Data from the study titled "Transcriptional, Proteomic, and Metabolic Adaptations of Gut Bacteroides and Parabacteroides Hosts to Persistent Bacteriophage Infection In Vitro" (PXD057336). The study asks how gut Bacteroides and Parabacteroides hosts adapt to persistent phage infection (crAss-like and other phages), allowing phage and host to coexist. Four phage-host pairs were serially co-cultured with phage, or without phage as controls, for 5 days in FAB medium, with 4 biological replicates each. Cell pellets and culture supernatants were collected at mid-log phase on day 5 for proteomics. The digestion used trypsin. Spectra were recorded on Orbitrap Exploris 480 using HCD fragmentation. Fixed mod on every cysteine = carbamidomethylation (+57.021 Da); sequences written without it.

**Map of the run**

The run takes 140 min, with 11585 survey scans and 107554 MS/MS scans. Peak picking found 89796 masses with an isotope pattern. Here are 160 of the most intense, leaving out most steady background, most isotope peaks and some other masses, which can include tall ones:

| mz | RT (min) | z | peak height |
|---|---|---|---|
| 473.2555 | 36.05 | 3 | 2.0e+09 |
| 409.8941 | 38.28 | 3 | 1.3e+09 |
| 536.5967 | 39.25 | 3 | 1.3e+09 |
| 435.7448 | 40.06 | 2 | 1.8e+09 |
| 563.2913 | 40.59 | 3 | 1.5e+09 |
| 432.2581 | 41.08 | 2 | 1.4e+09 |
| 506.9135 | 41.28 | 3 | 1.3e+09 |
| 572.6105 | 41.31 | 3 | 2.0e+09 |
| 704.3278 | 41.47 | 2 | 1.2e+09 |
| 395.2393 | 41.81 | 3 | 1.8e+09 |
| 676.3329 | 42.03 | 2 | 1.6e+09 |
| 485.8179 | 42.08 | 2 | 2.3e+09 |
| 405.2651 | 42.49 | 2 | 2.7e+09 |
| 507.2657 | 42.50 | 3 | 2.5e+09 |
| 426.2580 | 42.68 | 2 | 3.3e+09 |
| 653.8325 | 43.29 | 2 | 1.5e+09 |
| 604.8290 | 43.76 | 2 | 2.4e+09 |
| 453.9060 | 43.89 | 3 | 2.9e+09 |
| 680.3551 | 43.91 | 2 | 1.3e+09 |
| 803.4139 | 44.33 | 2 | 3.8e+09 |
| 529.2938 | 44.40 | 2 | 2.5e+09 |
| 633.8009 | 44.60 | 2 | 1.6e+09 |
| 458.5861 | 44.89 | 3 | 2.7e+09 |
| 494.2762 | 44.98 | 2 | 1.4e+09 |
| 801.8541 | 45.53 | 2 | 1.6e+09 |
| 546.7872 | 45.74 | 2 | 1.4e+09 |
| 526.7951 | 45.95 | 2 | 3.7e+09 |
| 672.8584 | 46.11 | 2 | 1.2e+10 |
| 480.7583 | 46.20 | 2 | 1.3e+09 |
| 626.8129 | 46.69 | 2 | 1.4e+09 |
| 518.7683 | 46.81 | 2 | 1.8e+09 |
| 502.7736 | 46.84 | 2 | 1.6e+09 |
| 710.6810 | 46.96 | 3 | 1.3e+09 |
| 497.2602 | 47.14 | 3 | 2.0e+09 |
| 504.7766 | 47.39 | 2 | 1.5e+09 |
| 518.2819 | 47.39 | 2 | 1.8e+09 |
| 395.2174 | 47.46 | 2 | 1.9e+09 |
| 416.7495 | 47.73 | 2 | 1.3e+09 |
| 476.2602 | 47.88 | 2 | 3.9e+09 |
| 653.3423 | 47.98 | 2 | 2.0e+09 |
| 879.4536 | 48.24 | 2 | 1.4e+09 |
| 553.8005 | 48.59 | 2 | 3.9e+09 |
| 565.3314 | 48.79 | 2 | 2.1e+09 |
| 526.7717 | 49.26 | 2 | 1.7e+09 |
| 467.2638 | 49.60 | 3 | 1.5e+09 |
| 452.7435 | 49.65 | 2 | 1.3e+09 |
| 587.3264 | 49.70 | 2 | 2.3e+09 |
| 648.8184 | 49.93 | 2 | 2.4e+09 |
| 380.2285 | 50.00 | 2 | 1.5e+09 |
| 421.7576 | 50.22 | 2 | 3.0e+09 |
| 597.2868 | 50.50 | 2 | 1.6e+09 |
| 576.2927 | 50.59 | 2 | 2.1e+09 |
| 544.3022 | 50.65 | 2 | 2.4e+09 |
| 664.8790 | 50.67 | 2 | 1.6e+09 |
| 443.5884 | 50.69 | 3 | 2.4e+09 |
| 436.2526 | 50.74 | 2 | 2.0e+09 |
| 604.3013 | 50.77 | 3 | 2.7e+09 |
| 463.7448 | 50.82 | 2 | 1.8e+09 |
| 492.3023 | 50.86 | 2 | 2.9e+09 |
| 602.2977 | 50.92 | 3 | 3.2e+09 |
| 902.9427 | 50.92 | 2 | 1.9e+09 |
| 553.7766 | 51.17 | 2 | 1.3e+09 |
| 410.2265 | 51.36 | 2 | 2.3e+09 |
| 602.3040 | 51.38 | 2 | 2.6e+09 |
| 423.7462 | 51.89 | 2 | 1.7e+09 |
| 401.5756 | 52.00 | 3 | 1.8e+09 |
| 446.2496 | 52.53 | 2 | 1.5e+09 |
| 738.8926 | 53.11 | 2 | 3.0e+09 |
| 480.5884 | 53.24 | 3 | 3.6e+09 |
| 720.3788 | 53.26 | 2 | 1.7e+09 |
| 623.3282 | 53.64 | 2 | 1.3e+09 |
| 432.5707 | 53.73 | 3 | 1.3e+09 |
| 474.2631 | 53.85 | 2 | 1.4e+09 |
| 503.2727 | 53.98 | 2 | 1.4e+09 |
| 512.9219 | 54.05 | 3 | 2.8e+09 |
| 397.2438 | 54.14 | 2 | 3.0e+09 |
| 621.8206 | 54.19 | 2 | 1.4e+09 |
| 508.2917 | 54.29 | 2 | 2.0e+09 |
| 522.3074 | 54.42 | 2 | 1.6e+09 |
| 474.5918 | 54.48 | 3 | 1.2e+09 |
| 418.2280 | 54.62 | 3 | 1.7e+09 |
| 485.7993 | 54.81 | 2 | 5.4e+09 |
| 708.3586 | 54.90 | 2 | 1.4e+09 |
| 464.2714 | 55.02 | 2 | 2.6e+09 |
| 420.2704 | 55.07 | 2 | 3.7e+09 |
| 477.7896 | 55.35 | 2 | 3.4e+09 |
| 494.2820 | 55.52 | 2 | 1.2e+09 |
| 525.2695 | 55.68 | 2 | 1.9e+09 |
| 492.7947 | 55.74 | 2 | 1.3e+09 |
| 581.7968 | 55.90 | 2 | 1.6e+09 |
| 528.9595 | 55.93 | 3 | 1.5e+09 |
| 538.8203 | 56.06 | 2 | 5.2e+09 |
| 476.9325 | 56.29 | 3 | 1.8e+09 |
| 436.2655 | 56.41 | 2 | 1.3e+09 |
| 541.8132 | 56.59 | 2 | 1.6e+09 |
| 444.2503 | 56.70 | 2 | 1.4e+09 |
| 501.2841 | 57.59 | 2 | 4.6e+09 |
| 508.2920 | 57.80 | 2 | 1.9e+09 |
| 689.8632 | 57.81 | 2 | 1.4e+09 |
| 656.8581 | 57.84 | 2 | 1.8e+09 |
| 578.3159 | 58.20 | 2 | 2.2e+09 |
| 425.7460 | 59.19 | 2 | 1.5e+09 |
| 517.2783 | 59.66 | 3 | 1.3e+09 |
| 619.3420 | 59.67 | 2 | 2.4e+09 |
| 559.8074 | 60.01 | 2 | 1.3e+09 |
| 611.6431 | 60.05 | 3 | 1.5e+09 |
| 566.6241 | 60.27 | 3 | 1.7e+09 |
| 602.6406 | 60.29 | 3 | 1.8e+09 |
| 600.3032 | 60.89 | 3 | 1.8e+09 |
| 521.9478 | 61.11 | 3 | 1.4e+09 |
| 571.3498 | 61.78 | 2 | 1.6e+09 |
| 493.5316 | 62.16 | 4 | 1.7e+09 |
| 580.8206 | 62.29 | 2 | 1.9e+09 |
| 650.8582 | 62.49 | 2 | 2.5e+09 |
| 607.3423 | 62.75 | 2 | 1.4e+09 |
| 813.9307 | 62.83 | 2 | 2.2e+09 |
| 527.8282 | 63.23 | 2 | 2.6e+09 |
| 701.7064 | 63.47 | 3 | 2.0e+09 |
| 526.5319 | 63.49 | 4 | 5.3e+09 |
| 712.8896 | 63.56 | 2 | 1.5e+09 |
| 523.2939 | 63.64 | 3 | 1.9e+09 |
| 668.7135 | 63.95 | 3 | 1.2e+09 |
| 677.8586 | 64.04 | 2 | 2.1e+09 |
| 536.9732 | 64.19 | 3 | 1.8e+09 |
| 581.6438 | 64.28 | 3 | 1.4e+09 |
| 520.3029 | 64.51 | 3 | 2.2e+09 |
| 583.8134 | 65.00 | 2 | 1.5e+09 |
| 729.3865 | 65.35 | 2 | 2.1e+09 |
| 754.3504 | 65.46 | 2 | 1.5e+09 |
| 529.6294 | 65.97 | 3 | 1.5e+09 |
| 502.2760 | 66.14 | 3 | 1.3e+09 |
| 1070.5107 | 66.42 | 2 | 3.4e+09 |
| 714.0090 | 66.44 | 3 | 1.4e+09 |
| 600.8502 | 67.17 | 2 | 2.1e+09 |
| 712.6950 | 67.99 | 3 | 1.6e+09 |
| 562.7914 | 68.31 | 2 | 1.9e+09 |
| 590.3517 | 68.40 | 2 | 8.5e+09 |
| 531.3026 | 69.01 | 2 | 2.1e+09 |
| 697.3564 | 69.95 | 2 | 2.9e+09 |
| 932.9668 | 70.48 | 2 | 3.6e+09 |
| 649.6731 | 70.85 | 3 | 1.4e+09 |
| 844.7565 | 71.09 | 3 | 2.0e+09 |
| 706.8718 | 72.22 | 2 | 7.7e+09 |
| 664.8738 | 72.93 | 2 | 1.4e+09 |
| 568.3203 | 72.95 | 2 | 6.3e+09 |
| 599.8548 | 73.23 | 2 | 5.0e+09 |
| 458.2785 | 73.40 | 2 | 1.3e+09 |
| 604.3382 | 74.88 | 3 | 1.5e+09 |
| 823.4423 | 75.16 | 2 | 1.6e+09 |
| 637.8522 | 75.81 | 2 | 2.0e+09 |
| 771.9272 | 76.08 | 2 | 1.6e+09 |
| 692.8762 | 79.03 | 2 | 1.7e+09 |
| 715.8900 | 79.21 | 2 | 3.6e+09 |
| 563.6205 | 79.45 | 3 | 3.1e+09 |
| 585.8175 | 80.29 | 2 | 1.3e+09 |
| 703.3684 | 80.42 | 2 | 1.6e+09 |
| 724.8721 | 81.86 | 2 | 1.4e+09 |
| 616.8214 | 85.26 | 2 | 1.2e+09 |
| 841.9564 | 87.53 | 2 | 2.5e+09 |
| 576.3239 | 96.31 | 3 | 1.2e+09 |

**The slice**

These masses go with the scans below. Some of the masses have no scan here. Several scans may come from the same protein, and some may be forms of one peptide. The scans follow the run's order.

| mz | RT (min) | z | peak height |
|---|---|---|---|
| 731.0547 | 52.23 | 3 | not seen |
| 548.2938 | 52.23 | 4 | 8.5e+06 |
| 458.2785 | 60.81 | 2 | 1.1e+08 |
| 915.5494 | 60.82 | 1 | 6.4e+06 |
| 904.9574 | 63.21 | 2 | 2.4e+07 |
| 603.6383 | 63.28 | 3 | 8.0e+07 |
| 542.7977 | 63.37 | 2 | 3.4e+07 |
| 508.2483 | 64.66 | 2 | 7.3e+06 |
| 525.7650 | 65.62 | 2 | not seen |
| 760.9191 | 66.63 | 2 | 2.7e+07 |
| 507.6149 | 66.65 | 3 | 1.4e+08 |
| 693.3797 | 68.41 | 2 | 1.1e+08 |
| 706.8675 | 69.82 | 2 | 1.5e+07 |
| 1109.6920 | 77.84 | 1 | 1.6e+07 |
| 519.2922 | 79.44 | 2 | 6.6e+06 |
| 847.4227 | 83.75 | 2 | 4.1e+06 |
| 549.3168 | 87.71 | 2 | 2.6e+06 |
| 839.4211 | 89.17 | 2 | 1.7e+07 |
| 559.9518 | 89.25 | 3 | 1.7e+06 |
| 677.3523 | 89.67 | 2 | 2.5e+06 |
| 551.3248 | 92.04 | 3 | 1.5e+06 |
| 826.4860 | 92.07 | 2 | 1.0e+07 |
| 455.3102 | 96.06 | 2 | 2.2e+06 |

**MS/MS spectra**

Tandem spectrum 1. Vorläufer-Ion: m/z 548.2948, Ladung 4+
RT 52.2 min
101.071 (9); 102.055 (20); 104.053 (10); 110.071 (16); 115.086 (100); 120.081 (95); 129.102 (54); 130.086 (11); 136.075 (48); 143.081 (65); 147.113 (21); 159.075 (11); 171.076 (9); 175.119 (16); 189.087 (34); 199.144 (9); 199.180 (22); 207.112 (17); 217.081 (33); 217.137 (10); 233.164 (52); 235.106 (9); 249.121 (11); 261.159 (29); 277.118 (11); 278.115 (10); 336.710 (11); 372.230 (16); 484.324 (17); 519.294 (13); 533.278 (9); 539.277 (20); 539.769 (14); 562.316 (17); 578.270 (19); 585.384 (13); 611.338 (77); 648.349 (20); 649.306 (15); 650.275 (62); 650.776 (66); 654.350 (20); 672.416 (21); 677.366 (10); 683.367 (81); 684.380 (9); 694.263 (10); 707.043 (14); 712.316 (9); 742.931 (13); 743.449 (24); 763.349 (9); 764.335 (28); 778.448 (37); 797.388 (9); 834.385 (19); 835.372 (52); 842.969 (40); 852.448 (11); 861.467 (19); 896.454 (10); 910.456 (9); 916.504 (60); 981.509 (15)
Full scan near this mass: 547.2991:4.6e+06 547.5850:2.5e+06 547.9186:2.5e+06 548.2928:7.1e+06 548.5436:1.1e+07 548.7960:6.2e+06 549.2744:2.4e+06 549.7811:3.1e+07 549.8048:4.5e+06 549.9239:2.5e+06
Top hit: AASEFEALRLETEASGKRPK
Confidence: 99%
Labelled peaks:
102.055	imm. E
115.086	a2
120.081	imm. F
129.102	y1-H2O
130.086	y1-NH3
143.081	b2
147.113	y1
159.075	int(AS)
189.087	int(SE-CO)
217.081	int(SE)
249.121	int(EF-CO)
277.118	int(EF)
336.710	y6^2
372.230	y7^2
562.316	y15^3
585.384	y5
611.338	y16^3
654.350	y17^3
672.416	y6
683.367	y18^3
707.043	y19^3
742.931	y13^2
743.449	y7
778.448	y14^2
842.969	y15^2
916.504	y16^2

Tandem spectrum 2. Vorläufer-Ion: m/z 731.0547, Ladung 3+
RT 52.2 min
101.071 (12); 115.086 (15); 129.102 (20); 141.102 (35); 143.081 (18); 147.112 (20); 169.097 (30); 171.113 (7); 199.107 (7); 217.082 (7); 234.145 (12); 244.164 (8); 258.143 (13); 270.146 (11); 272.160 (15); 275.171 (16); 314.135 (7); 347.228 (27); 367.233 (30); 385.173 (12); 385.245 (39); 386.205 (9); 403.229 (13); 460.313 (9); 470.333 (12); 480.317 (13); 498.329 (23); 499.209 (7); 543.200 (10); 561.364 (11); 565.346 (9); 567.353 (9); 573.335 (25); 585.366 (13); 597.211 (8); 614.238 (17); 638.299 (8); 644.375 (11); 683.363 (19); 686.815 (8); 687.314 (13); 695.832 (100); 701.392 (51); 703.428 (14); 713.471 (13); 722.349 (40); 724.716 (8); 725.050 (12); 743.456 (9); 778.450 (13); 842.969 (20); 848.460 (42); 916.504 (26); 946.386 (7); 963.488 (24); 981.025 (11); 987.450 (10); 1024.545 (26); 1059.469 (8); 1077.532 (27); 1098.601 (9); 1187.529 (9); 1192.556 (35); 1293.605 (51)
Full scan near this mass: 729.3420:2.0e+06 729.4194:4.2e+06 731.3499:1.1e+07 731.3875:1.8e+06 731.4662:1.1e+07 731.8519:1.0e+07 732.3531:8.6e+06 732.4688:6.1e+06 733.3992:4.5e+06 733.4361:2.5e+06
Top hit: AASEFEALRLETEASGKRPK isolated at M+1
Confidence: 90%
Labelled peaks:
115.086	a2
129.102	y1-H2O
143.081	b2
147.112	y1
244.164	y2
683.363	y18^3
724.716	prec-H2O^3
725.050	prec-NH3^3
743.456	y7
778.450	y14^2
842.969	y15^2
916.504	y16^2
981.025	y17^2
1024.545	y18^2

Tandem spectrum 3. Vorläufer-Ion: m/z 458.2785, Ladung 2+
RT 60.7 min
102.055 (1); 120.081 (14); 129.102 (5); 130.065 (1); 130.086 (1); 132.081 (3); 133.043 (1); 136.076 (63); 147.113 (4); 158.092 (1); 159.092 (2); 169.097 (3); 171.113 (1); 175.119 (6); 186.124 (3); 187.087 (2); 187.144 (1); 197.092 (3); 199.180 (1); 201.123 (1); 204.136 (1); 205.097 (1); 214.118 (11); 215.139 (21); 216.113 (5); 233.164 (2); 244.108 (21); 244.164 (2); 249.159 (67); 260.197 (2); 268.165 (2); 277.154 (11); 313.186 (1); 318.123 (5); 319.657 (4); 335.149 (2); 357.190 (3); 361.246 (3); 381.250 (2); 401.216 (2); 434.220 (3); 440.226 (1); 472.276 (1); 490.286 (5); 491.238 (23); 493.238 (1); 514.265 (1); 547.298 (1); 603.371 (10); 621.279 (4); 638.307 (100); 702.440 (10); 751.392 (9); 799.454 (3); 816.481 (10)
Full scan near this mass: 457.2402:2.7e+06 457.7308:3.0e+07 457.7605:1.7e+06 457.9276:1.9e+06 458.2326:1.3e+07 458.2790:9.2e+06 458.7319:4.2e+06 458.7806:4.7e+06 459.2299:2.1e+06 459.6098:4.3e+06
Top hit: VNVLETLK
Confidence: 90%
Labelled peaks:
102.055	imm. E
129.102	y1-H2O
130.086	y1-NH3
147.113	y1
186.124	a2
197.092	b2-NH3
214.118	b2
260.197	y2
313.186	b3
361.246	y3
472.276	y4-H2O
490.286	y4
603.371	y5
702.440	y6
799.454	y7-NH3
816.481	y7
Probably mixed in: YIFGVCR, 2+, precursor 457.73. Ions: y1 175.119, b2 277.154, y2 335.149, y3 434.220, y4 491.238, y5 638.307, y6 751.392

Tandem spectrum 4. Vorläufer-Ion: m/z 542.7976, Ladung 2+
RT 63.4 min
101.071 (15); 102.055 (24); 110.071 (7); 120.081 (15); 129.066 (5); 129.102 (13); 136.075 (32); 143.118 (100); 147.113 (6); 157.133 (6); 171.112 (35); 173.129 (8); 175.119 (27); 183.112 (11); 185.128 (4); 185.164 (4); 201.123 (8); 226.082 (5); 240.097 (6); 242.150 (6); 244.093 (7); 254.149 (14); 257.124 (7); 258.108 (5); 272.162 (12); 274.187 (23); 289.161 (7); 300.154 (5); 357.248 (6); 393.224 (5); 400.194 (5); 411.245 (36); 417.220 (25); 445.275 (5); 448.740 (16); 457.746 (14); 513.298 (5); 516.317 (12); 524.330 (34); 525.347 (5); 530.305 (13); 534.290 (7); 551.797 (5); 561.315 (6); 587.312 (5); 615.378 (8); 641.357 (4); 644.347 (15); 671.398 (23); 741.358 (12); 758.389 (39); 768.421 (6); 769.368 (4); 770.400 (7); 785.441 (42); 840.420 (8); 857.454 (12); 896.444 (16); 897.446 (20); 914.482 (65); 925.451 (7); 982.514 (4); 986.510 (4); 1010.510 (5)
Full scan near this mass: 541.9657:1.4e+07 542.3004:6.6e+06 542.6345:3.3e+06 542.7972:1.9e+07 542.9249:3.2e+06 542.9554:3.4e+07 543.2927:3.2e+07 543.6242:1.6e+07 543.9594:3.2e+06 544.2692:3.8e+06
Top hit: GIENFIHVR
Confidence: 99%
Labelled peaks:
102.055	imm. E
110.071	imm. H
120.081	imm. F
143.118	a2
171.112	b2
175.119	y1
226.082	int(EN-H2O)
244.093	int(EN)
272.162	a3
274.187	y2
300.154	b3
393.224	y6^2
411.245	y3
448.740	y7-H2O^2
457.746	y7^2
524.330	y4
534.290	prec-NH3^2
671.398	y5
768.421	y6-NH3
785.441	y6
914.482	y7

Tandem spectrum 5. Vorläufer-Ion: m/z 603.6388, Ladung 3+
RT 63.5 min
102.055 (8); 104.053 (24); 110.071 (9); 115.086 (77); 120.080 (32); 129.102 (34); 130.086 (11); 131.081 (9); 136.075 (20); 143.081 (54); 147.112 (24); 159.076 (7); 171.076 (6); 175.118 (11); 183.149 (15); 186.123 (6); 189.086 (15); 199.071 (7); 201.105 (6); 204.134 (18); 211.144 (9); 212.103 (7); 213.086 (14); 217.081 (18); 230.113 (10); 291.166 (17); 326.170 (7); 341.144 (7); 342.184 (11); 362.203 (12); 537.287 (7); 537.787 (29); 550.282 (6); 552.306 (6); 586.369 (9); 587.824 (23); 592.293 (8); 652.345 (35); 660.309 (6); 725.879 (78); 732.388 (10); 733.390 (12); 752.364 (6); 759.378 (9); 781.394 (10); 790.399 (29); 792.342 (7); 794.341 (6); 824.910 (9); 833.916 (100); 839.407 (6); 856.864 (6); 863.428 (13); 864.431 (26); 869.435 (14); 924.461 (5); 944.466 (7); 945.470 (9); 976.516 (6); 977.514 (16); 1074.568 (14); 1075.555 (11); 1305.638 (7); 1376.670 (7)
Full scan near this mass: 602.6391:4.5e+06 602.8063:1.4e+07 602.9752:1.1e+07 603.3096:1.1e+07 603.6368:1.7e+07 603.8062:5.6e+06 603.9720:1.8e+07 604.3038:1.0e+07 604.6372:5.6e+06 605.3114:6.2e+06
Against scan 1, the neutral mass is about 381.26 Da lighter. Shared peaks include that scan's b2 and y1. Moved by the same mass, divided by the ion's charge: that scan's y5 to 204.134 (y2 here), y6 to 291.166 (y3 here), y7 to 362.203 (y4 here), y13^2 to 552.306 (y10^2 here), y14^2 to 587.824 (y11^2 here).
Top hit: AASEFEALRLETEASGK
Confidence: 99%
Labelled peaks:
102.055	imm. E
115.086	a2
120.080	imm. F
129.102	y1-H2O
130.086	y1-NH3
131.081	int(AS-CO)
143.081	b2
147.112	y1
159.076	int(AS)
186.123	y2-H2O
189.086	int(SE-CO)
199.071	int(SE-H2O)
204.134	y2
212.103	b3-H2O
217.081	int(SE)
230.113	b3
291.166	y3
341.144	b4-H2O
362.203	y4
552.306	y10^2
587.824	y11^2
592.293	y6
652.345	y12^2
725.879	y13^2
781.394	y14-H2O^2
790.399	y14^2
824.910	y15-H2O^2
833.916	y15^2
869.435	y16^2
Probably mixed in: MPIMNGLEATK, 2+, precursor 602.80. Ions: b3 342.184, y7 732.388, y8 863.428, y9 976.516

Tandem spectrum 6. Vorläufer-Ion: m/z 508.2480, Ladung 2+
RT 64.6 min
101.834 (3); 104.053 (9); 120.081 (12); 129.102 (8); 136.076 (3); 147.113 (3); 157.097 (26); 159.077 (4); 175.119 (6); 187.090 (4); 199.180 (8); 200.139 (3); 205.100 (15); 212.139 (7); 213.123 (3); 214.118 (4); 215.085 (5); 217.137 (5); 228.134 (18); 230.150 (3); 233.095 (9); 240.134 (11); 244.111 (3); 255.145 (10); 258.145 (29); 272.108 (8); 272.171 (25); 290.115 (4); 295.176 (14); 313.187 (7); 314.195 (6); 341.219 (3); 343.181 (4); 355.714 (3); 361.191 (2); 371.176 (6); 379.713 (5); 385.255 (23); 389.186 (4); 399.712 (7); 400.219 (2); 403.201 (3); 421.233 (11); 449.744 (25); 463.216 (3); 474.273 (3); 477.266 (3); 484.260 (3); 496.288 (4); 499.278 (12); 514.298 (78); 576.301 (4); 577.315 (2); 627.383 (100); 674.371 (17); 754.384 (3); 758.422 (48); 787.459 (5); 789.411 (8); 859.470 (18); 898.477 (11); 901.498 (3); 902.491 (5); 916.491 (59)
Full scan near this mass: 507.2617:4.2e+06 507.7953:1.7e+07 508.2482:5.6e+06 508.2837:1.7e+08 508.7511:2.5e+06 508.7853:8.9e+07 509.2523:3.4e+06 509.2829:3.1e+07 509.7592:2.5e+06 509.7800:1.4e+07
Top hit: FNVDYVMK
Confidence: 90%
Labelled peaks:
104.053	imm. M
120.081	imm. F
129.102	y1-H2O
136.076	imm. Y
147.113	y1
244.111	b2-H2O
343.181	b3-H2O
361.191	b3
754.384	y6
Probably mixed in: VGTMIEIPR, 2+, precursor 508.28. Ions: b2 157.097, y1 175.119, b3 258.145, y2 272.171, y3 385.255, b4 389.186, y4 514.298, y5 627.383, y6 758.422, y7 859.470, y8 916.491

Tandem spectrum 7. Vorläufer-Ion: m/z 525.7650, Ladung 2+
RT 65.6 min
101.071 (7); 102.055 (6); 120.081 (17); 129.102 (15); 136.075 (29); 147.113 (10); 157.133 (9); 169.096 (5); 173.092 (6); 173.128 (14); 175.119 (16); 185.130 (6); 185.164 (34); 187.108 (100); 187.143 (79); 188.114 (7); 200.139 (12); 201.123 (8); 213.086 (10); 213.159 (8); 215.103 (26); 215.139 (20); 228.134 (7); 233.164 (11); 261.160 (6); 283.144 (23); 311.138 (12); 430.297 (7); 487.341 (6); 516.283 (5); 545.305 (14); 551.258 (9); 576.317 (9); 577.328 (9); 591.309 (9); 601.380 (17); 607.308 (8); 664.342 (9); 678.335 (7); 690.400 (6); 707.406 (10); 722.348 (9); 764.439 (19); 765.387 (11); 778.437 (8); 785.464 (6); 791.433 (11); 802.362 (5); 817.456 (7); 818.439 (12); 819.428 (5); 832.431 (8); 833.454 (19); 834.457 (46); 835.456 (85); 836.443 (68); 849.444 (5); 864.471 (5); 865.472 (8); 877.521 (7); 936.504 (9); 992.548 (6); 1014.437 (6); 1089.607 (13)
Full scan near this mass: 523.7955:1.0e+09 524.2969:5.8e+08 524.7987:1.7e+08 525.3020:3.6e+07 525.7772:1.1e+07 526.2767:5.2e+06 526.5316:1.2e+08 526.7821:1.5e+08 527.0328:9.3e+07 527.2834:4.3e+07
Top hit: DVATLNFDR
Confidence: 99%
Labelled peaks:
120.081	imm. F
175.119	y1
187.108	a2
215.103	b2
551.258	y4
664.342	y5
765.387	y6
Probably mixed in: VINLDKDSEPDIYNAIKR, 4+, precursor 526.53. Ions: b2 213.159, y5 601.380, y6 764.439, y7 877.521, y8 992.548, y9 1089.607

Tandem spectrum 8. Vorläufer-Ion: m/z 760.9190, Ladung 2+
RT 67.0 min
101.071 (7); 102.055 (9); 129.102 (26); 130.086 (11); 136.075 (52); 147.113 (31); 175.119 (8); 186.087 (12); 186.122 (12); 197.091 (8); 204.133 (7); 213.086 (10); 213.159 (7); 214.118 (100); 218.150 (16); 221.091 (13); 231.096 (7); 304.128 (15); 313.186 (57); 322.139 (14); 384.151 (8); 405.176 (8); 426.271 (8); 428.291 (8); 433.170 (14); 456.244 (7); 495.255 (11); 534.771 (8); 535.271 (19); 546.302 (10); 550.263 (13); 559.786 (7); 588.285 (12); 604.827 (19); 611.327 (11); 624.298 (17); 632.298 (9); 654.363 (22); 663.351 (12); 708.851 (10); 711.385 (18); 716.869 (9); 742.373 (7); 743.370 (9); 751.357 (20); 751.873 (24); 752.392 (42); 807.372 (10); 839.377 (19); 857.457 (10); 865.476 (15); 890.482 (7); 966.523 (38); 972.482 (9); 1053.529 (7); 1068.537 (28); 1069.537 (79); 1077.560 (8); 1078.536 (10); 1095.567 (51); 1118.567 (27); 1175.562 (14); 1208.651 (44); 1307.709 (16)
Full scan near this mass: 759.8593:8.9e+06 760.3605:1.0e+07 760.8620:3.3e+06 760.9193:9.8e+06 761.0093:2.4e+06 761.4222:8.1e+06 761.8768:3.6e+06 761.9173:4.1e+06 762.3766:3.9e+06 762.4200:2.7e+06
Relative to scan 3, the neutral mass is about 605.28 Da heavier. Recurring here: that scan's b2, b3 and y1. Moved by the same mass: scan 3's y2 to 865.476 (y7 here), y3 to 966.523 (y8 here), y4 to 1095.567 (y9 here), y5 to 1208.651 (y10 here), y6 to 1307.709 (y11 here).
Top hit: VNVLETLKEYNAK
Confidence: 99%
Labelled peaks:
102.055	imm. E
129.102	y1-H2O
130.086	y1-NH3
136.075	imm. Y
147.113	y1
186.087	int(NA)
186.122	a2
197.091	b2-NH3
213.086	int(ET-H2O)
213.159	int(VL)
214.118	b2
218.150	y2
231.096	int(ET)
313.186	b3
426.271	b4
456.244	int(NVLE)
495.255	y4
604.827	y10^2
624.298	y5
654.363	y11^2
711.385	y12^2
752.392	y6
865.476	y7
966.523	y8
1077.560	y9-H2O
1078.536	y9-NH3
1095.567	y9
1208.651	y10
1307.709	y11

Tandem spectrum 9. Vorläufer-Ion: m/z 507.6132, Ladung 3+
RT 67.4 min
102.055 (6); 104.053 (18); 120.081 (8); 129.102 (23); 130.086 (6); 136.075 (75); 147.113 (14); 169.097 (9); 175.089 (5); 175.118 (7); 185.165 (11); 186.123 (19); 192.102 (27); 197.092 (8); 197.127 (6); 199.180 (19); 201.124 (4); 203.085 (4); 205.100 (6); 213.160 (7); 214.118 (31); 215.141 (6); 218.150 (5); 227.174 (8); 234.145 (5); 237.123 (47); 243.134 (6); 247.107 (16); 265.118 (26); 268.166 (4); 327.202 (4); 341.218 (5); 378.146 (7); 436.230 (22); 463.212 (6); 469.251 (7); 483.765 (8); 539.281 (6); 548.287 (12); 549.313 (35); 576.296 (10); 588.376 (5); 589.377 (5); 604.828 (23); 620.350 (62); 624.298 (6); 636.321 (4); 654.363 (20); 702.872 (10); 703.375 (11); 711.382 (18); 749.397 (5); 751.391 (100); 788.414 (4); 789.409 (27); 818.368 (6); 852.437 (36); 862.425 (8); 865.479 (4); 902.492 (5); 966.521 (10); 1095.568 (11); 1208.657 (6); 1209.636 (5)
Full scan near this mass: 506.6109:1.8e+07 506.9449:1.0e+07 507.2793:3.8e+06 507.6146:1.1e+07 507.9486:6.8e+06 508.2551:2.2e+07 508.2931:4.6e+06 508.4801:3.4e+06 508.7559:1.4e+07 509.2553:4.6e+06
Same neutral mass as scan 8, in a different charge state and at about the same time. Recurring here: that scan's y5, y7, y8, y9, y10, y10^2, y11^2 and y12^2.
Top hit: VNVLETLKEYNAK
Confidence: 99%
Labelled peaks:
102.055	imm. E
129.102	y1-H2O
130.086	y1-NH3
136.075	imm. Y
147.113	y1
186.123	a2
197.092	b2-NH3
201.124	y2-NH3
214.118	b2
218.150	y2
327.202	int(NVL)
483.765	y8^2
539.281	y9-H2O^2
548.287	y9^2
604.828	y10^2
624.298	y5
654.363	y11^2
702.872	y12-NH3^2
703.375	y12-NH3^2+i
711.382	y12^2
865.479	y7
966.521	y8
1095.568	y9
1208.657	y10
Probably mixed in: YTMALFNR, 2+, precursor 508.25. Ions: y1 175.118, b2 265.118, y3 436.230, y4 549.313, y5 620.350, y6 751.391, y7 852.437

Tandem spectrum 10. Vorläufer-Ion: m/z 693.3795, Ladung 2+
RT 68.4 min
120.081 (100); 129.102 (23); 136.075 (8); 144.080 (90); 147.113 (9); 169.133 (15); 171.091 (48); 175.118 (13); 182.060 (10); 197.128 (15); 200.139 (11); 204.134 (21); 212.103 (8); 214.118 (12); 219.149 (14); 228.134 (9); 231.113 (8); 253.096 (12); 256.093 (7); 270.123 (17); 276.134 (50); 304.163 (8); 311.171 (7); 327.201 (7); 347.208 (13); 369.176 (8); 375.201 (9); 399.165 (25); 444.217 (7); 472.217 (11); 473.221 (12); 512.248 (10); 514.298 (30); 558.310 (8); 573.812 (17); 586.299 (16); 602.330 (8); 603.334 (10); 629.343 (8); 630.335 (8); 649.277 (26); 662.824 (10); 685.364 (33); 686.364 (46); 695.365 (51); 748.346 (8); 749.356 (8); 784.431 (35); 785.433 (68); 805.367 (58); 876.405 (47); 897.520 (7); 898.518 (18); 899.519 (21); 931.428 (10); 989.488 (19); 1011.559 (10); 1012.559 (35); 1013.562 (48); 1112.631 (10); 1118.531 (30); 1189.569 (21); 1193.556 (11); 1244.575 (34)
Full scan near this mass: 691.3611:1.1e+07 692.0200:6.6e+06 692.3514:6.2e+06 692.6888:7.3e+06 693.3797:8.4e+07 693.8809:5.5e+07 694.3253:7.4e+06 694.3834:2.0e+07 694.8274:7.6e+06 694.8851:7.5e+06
Top hit: AGFVNIVGNPNVGK
Confidence: 99%
Labelled peaks:
120.081	imm. F
129.102	y1-H2O
147.113	y1
204.134	y2
276.134	b3
304.163	int(GFV)
311.171	int(PNV)
327.201	int(VNI)
347.208	a4
375.201	b4
472.217	b5-NH3
514.298	y5
602.330	b6
685.364	y7
784.431	y8
897.520	y9
1011.559	y10

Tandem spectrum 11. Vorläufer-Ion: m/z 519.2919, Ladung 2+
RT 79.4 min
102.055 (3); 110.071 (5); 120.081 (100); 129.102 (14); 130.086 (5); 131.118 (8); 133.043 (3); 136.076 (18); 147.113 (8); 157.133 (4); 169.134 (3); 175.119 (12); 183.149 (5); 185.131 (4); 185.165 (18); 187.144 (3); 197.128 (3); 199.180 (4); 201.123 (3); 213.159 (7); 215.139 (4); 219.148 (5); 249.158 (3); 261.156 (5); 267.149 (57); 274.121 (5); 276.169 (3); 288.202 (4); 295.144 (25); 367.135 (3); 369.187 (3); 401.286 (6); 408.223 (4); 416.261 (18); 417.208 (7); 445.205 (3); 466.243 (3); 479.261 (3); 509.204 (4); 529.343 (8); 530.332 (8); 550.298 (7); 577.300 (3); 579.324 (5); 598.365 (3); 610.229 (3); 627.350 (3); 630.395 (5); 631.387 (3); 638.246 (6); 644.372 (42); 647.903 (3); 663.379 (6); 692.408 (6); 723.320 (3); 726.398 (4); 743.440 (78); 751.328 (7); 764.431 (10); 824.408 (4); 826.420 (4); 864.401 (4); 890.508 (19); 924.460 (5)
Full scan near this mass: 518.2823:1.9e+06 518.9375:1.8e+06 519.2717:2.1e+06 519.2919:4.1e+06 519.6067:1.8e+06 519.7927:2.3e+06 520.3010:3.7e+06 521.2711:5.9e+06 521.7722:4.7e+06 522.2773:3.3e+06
Top hit: FFVNEIIR
Confidence: 99%
Labelled peaks:
102.055	imm. E
120.081	imm. F
175.119	y1
267.149	a2
288.202	y2
295.144	b2
401.286	y3
530.332	y4
627.350	y5-NH3
644.372	y5
743.440	y6
890.508	y7

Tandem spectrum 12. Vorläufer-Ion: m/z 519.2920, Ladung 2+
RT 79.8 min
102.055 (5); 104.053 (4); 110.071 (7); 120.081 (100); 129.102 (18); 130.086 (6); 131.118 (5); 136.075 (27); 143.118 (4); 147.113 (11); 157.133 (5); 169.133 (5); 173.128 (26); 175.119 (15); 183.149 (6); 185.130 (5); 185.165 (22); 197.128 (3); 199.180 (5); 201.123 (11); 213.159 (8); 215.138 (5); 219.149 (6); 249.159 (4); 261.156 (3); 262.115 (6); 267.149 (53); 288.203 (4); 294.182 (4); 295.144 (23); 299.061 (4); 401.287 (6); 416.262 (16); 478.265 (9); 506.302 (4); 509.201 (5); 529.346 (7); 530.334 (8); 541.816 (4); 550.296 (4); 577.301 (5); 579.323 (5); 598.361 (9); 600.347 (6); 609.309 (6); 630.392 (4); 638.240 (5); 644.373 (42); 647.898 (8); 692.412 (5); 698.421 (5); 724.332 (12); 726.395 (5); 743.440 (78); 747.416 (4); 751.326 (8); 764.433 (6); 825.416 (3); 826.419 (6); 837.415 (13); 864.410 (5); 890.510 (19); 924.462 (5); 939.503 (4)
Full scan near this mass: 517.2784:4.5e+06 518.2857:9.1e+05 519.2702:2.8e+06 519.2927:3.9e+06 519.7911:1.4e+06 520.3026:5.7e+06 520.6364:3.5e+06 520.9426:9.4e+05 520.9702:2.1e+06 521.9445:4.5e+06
Same precursor as scan 11 and at about the same time. The peaks in common include that scan's b2, y1, y2, y3, y4, y5, y6 and y7.
Top hit: FFVNEIIR
Confidence: 99%
Labelled peaks:
102.055	imm. E
120.081	imm. F
175.119	y1
267.149	a2
288.203	y2
295.144	b2
401.287	y3
530.334	y4
644.373	y5
743.440	y6
890.510	y7

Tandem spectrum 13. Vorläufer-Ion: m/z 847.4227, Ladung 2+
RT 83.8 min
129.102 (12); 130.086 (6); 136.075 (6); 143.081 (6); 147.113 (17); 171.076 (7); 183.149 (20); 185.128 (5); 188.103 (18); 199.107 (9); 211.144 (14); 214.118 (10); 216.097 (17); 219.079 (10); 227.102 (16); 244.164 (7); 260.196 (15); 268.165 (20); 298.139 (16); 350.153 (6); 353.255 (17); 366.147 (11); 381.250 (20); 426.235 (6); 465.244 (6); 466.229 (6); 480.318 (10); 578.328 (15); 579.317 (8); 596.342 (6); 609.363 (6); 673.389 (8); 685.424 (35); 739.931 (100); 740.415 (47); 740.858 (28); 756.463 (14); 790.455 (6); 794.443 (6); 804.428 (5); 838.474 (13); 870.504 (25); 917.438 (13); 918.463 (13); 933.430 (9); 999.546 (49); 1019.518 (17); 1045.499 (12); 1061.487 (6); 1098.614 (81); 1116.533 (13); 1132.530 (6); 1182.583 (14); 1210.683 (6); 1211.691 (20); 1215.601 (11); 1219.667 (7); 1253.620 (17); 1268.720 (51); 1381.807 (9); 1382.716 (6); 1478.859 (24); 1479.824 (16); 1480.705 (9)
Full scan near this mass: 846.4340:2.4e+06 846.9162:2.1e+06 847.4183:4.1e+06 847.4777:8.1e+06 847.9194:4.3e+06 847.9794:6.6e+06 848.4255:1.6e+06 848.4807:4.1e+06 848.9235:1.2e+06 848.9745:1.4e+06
Top hit: AM[Oxidation]FIVAGAPANMDELK
Confidence: 90%
Other candidates: VNPEAYTNMANDILK isolated at M+1 - 5%
More than one peptide fits the precursor and some of the fragments.
Labelled peaks (top candidate):
129.102	y1-H2O
130.086	y1-NH3
147.113	y1
219.079	b2
260.196	y2
366.147	b3
917.438	y8
1045.499	y10
1116.533	y11
1215.601	y12
Probably mixed in: NTPLGIVENAPTQVLK, 2+, precursor 847.48. Ions: b2 216.097, b4 426.235, b6 596.342, y6 685.424, y7 756.463, y8 870.504, y9 999.546, y10 1098.614, y11 1211.691, y12 1268.720, y13 1381.807, y14 1478.859

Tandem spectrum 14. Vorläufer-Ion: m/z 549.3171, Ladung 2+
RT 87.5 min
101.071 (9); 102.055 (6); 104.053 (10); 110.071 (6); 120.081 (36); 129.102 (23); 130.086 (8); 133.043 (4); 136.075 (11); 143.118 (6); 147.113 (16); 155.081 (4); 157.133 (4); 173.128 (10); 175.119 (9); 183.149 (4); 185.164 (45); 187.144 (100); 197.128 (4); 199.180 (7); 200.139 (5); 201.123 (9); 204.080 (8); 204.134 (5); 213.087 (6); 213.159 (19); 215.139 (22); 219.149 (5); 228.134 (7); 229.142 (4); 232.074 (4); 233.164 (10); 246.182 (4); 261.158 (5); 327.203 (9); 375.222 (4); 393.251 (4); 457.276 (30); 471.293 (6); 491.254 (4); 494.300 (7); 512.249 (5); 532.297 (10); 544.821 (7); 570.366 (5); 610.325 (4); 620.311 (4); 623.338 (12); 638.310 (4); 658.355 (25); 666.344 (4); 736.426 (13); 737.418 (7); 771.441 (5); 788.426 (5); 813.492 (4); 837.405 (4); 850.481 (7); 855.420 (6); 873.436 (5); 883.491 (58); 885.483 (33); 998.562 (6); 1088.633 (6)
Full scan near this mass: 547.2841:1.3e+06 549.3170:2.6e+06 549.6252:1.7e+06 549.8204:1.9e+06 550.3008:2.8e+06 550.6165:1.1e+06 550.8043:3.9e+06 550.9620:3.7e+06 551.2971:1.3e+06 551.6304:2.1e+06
Top hit: TIFLETFVK
Confidence: 99%
Labelled peaks:
102.055	imm. E
120.081	imm. F
129.102	y1-H2O
130.086	y1-NH3
147.113	y1
187.144	a2
197.128	b2-H2O
215.139	b2
233.164	int(IF-CO)
246.182	y2
261.158	int(IF)
393.251	y3
457.276	b4-H2O
491.254	int(FLET)
494.300	y4
623.338	y5
736.426	y6
883.491	y7
Probably mixed in: VLNLPWVEK, 2+, precursor 549.32. Ions: b2 213.159, b3 327.203, y3 375.222, y5 658.355, y6 771.441, y7 885.483, y8 998.562

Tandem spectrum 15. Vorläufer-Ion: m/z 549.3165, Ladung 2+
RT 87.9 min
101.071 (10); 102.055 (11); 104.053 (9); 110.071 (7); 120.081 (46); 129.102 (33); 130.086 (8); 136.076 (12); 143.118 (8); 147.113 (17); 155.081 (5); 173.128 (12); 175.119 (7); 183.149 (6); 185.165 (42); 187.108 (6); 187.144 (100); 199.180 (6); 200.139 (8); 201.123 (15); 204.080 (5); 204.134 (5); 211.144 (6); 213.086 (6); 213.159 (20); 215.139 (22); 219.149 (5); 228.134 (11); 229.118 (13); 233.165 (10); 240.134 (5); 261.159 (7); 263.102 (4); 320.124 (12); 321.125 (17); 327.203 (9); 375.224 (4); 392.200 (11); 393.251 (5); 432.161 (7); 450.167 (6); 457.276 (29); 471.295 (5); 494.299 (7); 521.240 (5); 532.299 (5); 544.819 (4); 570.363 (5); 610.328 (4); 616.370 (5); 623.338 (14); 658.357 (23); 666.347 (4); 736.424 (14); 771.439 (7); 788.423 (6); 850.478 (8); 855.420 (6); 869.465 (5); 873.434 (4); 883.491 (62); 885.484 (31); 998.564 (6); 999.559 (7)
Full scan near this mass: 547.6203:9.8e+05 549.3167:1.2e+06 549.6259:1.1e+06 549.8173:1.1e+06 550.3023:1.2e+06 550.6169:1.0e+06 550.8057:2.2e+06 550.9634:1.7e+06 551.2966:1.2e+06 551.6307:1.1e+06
The same precursor as scan 14 and at about the same time. Recurring here: that scan's b2, y1, y3, y4, y5, y6 and y7.
Top hit: TIFLETFVK
Confidence: 99%
Labelled peaks:
102.055	imm. E
120.081	imm. F
129.102	y1-H2O
130.086	y1-NH3
147.113	y1
187.144	a2
215.139	b2
393.251	y3
457.276	b4-H2O
494.299	y4
623.338	y5
736.424	y6
883.491	y7

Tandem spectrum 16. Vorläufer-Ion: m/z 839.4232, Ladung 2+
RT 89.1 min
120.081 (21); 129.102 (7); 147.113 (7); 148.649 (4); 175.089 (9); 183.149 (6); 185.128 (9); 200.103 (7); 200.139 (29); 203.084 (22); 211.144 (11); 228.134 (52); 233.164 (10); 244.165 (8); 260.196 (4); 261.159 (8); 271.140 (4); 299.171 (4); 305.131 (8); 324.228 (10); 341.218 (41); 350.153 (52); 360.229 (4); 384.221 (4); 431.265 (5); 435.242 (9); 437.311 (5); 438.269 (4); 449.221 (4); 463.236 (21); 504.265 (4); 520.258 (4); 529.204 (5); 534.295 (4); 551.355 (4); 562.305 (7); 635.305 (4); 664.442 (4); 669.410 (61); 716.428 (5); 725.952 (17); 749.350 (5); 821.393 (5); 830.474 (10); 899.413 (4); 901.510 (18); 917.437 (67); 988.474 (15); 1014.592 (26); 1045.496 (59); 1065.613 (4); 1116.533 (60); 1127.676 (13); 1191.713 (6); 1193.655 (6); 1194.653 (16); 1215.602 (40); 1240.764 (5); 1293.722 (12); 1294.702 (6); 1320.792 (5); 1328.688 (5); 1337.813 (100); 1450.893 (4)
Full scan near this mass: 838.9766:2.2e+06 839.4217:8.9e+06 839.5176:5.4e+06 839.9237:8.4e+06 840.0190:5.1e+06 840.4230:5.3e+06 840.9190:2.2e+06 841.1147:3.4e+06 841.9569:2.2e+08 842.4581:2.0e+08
Relative to scan 13, this peptide measures about 16.00 Da lighter. The peaks in common include that scan's y1, y2, y8, y10, y11 and y12. Shifted by that mass: that scan's b2 to 203.084, b3 to 350.153.
Top hit: AMFIVAGAPANMDELK
Confidence: 99%
Labelled peaks:
120.081	imm. F
129.102	y1-H2O
147.113	y1
175.089	a2
200.103	int(AGA)
203.084	b2
233.164	int(FI-CO)
260.196	y2
261.159	int(FI)
299.171	int(VAGA)
350.153	b3
360.229	int(FIV)
431.265	int(FIVA)
435.242	a4
463.236	b4
504.265	y4
529.204	int(PANMD)
562.305	b5
635.305	y5
749.350	y6
917.437	y8
988.474	y9
1045.496	y10
1116.533	y11
1215.602	y12
1328.688	y13
Probably mixed in: NLLPLIIANGGVDKIK, 2+, precursor 839.52. Ions: b2 228.134, b3 341.218, b4 438.269, b5 551.355, b6 664.442, y7 716.428, y8 830.474, y9 901.510, y10 1014.592, y11 1127.676, y12 1240.764, y13 1337.813, y14 1450.893

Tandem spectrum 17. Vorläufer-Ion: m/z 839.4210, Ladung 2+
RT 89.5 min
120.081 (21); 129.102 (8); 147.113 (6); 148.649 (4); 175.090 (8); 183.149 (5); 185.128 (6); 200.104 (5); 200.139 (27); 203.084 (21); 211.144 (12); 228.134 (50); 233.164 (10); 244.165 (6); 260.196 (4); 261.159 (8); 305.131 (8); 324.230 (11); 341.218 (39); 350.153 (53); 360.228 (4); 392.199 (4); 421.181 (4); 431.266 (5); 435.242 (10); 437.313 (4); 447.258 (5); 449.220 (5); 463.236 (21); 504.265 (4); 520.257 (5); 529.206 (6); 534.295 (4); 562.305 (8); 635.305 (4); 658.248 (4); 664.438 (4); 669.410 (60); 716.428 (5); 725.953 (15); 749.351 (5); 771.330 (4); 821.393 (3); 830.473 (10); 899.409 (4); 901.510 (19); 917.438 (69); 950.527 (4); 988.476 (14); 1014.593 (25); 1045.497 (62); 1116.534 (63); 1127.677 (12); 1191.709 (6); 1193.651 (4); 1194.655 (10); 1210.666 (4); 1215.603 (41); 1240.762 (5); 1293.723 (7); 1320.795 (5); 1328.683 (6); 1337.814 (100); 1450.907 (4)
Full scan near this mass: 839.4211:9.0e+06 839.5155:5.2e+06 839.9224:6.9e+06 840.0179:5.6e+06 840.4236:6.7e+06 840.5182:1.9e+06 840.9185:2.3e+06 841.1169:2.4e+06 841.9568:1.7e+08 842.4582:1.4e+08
Same precursor as scan 16 and at about the same time. The peaks in common include scan 16's y5, y6, y8, y9, y10, y11, y12 and y13.
Top hit: AMFIVAGAPANMDELK
Confidence: 99%
Labelled peaks:
120.081	imm. F
129.102	y1-H2O
147.113	y1
175.090	a2
200.104	int(AGA)
203.084	b2
233.164	int(FI-CO)
260.196	y2
261.159	int(FI)
350.153	b3
360.228	int(FIV)
392.199	int(MFI)
431.266	int(FIVA)
435.242	a4
463.236	b4
504.265	y4
529.206	int(PANMD)
562.305	b5
635.305	y5
658.248	int(PANMDE)
749.351	y6
917.438	y8
988.476	y9
1045.497	y10
1116.534	y11
1215.603	y12
1328.683	y13
Probably mixed in: NLLPLIIANGGVDKIK, 2+, precursor 839.51. Ions: b2 228.134, b3 341.218, b6 664.438, y7 716.428, y8 830.473, y9 901.510, y10 1014.593, y11 1127.677, y12 1240.762, y13 1337.814

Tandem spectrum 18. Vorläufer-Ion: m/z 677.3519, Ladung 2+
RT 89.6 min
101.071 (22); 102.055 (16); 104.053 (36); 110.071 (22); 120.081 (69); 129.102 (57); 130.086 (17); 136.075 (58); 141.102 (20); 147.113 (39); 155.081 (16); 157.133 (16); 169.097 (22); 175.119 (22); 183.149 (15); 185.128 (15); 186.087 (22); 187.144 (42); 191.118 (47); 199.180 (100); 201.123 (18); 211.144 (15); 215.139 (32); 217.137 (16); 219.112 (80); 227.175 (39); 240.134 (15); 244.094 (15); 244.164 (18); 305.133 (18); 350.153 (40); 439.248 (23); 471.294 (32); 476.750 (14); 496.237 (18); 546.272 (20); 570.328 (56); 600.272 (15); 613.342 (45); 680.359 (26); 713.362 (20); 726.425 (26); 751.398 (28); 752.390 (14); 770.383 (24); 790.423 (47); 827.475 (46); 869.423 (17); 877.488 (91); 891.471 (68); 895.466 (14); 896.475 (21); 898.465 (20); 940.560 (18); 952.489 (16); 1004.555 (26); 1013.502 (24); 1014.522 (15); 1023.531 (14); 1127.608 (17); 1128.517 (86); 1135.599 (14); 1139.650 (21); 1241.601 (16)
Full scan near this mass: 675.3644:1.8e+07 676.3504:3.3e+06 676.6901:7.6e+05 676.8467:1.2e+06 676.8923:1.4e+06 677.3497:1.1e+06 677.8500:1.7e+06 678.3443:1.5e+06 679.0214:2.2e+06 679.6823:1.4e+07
Top hit: AFMLTIGNLAM[Oxidation]R
Confidence: 90%
Labelled peaks:
104.053	imm. M
120.081	imm. F
175.119	y1
191.118	a2
219.112	b2
350.153	b3
546.272	b5-H2O
613.342	y6-CH4SO
726.425	y7-CH4SO
790.423	y7
827.475	y8-CH4SO
891.471	y8
940.560	y9-CH4SO
1004.555	y9
1135.599	y10

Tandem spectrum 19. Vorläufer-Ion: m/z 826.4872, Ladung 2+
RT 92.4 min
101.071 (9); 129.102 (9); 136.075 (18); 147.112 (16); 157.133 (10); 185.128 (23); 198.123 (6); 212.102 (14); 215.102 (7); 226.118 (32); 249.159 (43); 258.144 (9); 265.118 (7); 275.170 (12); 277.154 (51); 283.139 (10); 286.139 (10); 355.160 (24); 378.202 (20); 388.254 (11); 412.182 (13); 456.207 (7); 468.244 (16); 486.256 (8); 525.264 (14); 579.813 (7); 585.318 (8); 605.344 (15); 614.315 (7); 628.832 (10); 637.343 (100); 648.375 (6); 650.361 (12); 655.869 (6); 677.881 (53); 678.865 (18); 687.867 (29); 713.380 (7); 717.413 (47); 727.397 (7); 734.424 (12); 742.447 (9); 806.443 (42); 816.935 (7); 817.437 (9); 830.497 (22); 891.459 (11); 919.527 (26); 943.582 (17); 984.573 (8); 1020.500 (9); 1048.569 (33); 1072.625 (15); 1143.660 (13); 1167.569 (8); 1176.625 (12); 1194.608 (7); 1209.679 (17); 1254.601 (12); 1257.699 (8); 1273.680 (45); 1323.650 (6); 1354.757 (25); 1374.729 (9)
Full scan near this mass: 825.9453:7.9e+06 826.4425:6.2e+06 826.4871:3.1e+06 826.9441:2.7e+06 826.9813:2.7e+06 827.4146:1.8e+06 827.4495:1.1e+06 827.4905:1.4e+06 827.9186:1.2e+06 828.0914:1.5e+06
Top hit: ALLPNAEIIPISATTK
Confidence: 99%
Labelled peaks:
129.102	y1-H2O
147.112	y1
157.133	a2
185.128	b2
283.139	int(PNA)
412.182	int(PNAE)
525.264	int(PNAEI)
677.881	y13^2
717.413	y7
734.424	y14^2
830.497	y8
943.582	y9
1072.625	y10
1143.660	y11
1257.699	y12
1354.757	y13
Probably mixed in: LYTPQEISAM[Oxidation]ILQK, 2+, precursor 825.94. Ions: y2 275.170, b2 277.154, b3 378.202, y3 388.254, y5 648.375, y7 806.443, y8 919.527, y9 1048.569, y10 1176.625, y11 1273.680, y12 1374.729

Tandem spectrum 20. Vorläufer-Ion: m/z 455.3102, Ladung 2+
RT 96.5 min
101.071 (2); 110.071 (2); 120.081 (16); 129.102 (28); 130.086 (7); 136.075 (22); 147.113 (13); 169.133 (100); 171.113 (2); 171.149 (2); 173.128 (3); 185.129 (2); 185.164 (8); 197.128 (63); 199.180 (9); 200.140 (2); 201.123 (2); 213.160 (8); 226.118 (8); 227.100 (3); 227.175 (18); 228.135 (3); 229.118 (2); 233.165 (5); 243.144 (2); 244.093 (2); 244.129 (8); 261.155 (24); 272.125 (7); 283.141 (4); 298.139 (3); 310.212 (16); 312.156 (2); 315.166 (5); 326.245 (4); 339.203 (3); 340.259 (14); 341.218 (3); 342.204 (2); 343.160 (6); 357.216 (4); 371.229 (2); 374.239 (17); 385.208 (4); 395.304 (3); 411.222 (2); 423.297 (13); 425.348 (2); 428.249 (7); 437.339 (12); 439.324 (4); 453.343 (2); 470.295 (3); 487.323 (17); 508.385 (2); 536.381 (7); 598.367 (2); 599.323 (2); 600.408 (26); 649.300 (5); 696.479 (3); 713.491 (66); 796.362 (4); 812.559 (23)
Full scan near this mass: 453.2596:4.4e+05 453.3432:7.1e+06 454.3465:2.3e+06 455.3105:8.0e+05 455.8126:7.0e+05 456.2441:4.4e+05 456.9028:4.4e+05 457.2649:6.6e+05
Top hit: PVILLLNK
Confidence: 98%
Labelled peaks:
129.102	y1-H2O
130.086	y1-NH3
147.113	y1
169.133	a2
185.164	int(VI-CO)
197.128	b2
199.180	int(IL-CO)
200.140	int(LN-CO)
213.160	int(VI)
227.175	int(IL)
228.135	int(LN)
243.144	y2-H2O
244.129	y2-NH3
261.155	y2
310.212	b3
326.245	int(VIL)
340.259	int(ILL)
341.218	int(LLN)
357.216	y3-NH3
374.239	y3
395.304	a4
423.297	b4
439.324	int(VILL)
453.343	int(ILLL)
470.295	y4-NH3
487.323	y4
508.385	a5
536.381	b5
600.408	y5
713.491	y6
812.559	y7

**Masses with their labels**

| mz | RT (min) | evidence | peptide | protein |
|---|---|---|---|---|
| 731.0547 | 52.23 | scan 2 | AASEFEALRLETEASGKRPK isolated at M+1 | mutA |
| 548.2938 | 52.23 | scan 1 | AASEFEALRLETEASGKRPK | mutA |
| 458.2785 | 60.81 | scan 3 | VNVLETLK | mutA |
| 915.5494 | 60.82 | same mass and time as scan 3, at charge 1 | VNVLETLK | mutA |
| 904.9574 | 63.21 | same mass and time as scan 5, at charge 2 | AASEFEALRLETEASGK | mutA |
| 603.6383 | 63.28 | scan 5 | AASEFEALRLETEASGK | mutA |
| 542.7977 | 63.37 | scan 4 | GIENFIHVR | mutA |
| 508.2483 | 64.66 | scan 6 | FNVDYVMK | era |
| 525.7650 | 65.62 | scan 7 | DVATLNFDR | mutA |
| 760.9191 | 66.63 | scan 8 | VNVLETLKEYNAK | mutA |
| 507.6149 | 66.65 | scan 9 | VNVLETLKEYNAK | mutA |
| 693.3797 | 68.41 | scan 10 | AGFVNIVGNPNVGK | era |
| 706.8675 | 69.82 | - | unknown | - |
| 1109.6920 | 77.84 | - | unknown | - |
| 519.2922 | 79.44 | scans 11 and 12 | FFVNEIIR | era |
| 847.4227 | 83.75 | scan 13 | AM[Oxidation]FIVAGAPANMDELK | mutA |
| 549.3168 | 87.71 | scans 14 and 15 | TIFLETFVK | era |
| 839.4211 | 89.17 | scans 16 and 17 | AMFIVAGAPANMDELK | mutA |
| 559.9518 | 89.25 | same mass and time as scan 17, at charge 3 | AMFIVAGAPANMDELK | mutA |
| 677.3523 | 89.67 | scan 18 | AFMLTIGNLAM[Oxidation]R | mutA |
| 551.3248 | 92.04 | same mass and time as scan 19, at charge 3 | ALLPNAEIIPISATTK | a variant or close relative of era |
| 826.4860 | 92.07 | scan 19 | ALLPNAEIIPISATTK | a variant or close relative of era |
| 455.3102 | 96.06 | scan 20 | PVILLLNK | era |

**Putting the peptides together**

- Scans 1, 2, 3, 4, 5, 7, 8, 9, 13, 16, 17 and 18: 8 peptides of Methylmalonyl-CoA mutase small subunit (mutA, A0A3E4I5M0, Bacteroides intestinalis). These scans cover residues 471-511, 577-592 and 595-616 of its 619 residues.
- Scans 6, 10, 11, 12, 14, 15, 19 and 20: 6 peptides of GTPase Era (era, A0A414L2K7, Bacteroides intestinalis) or of its close relatives.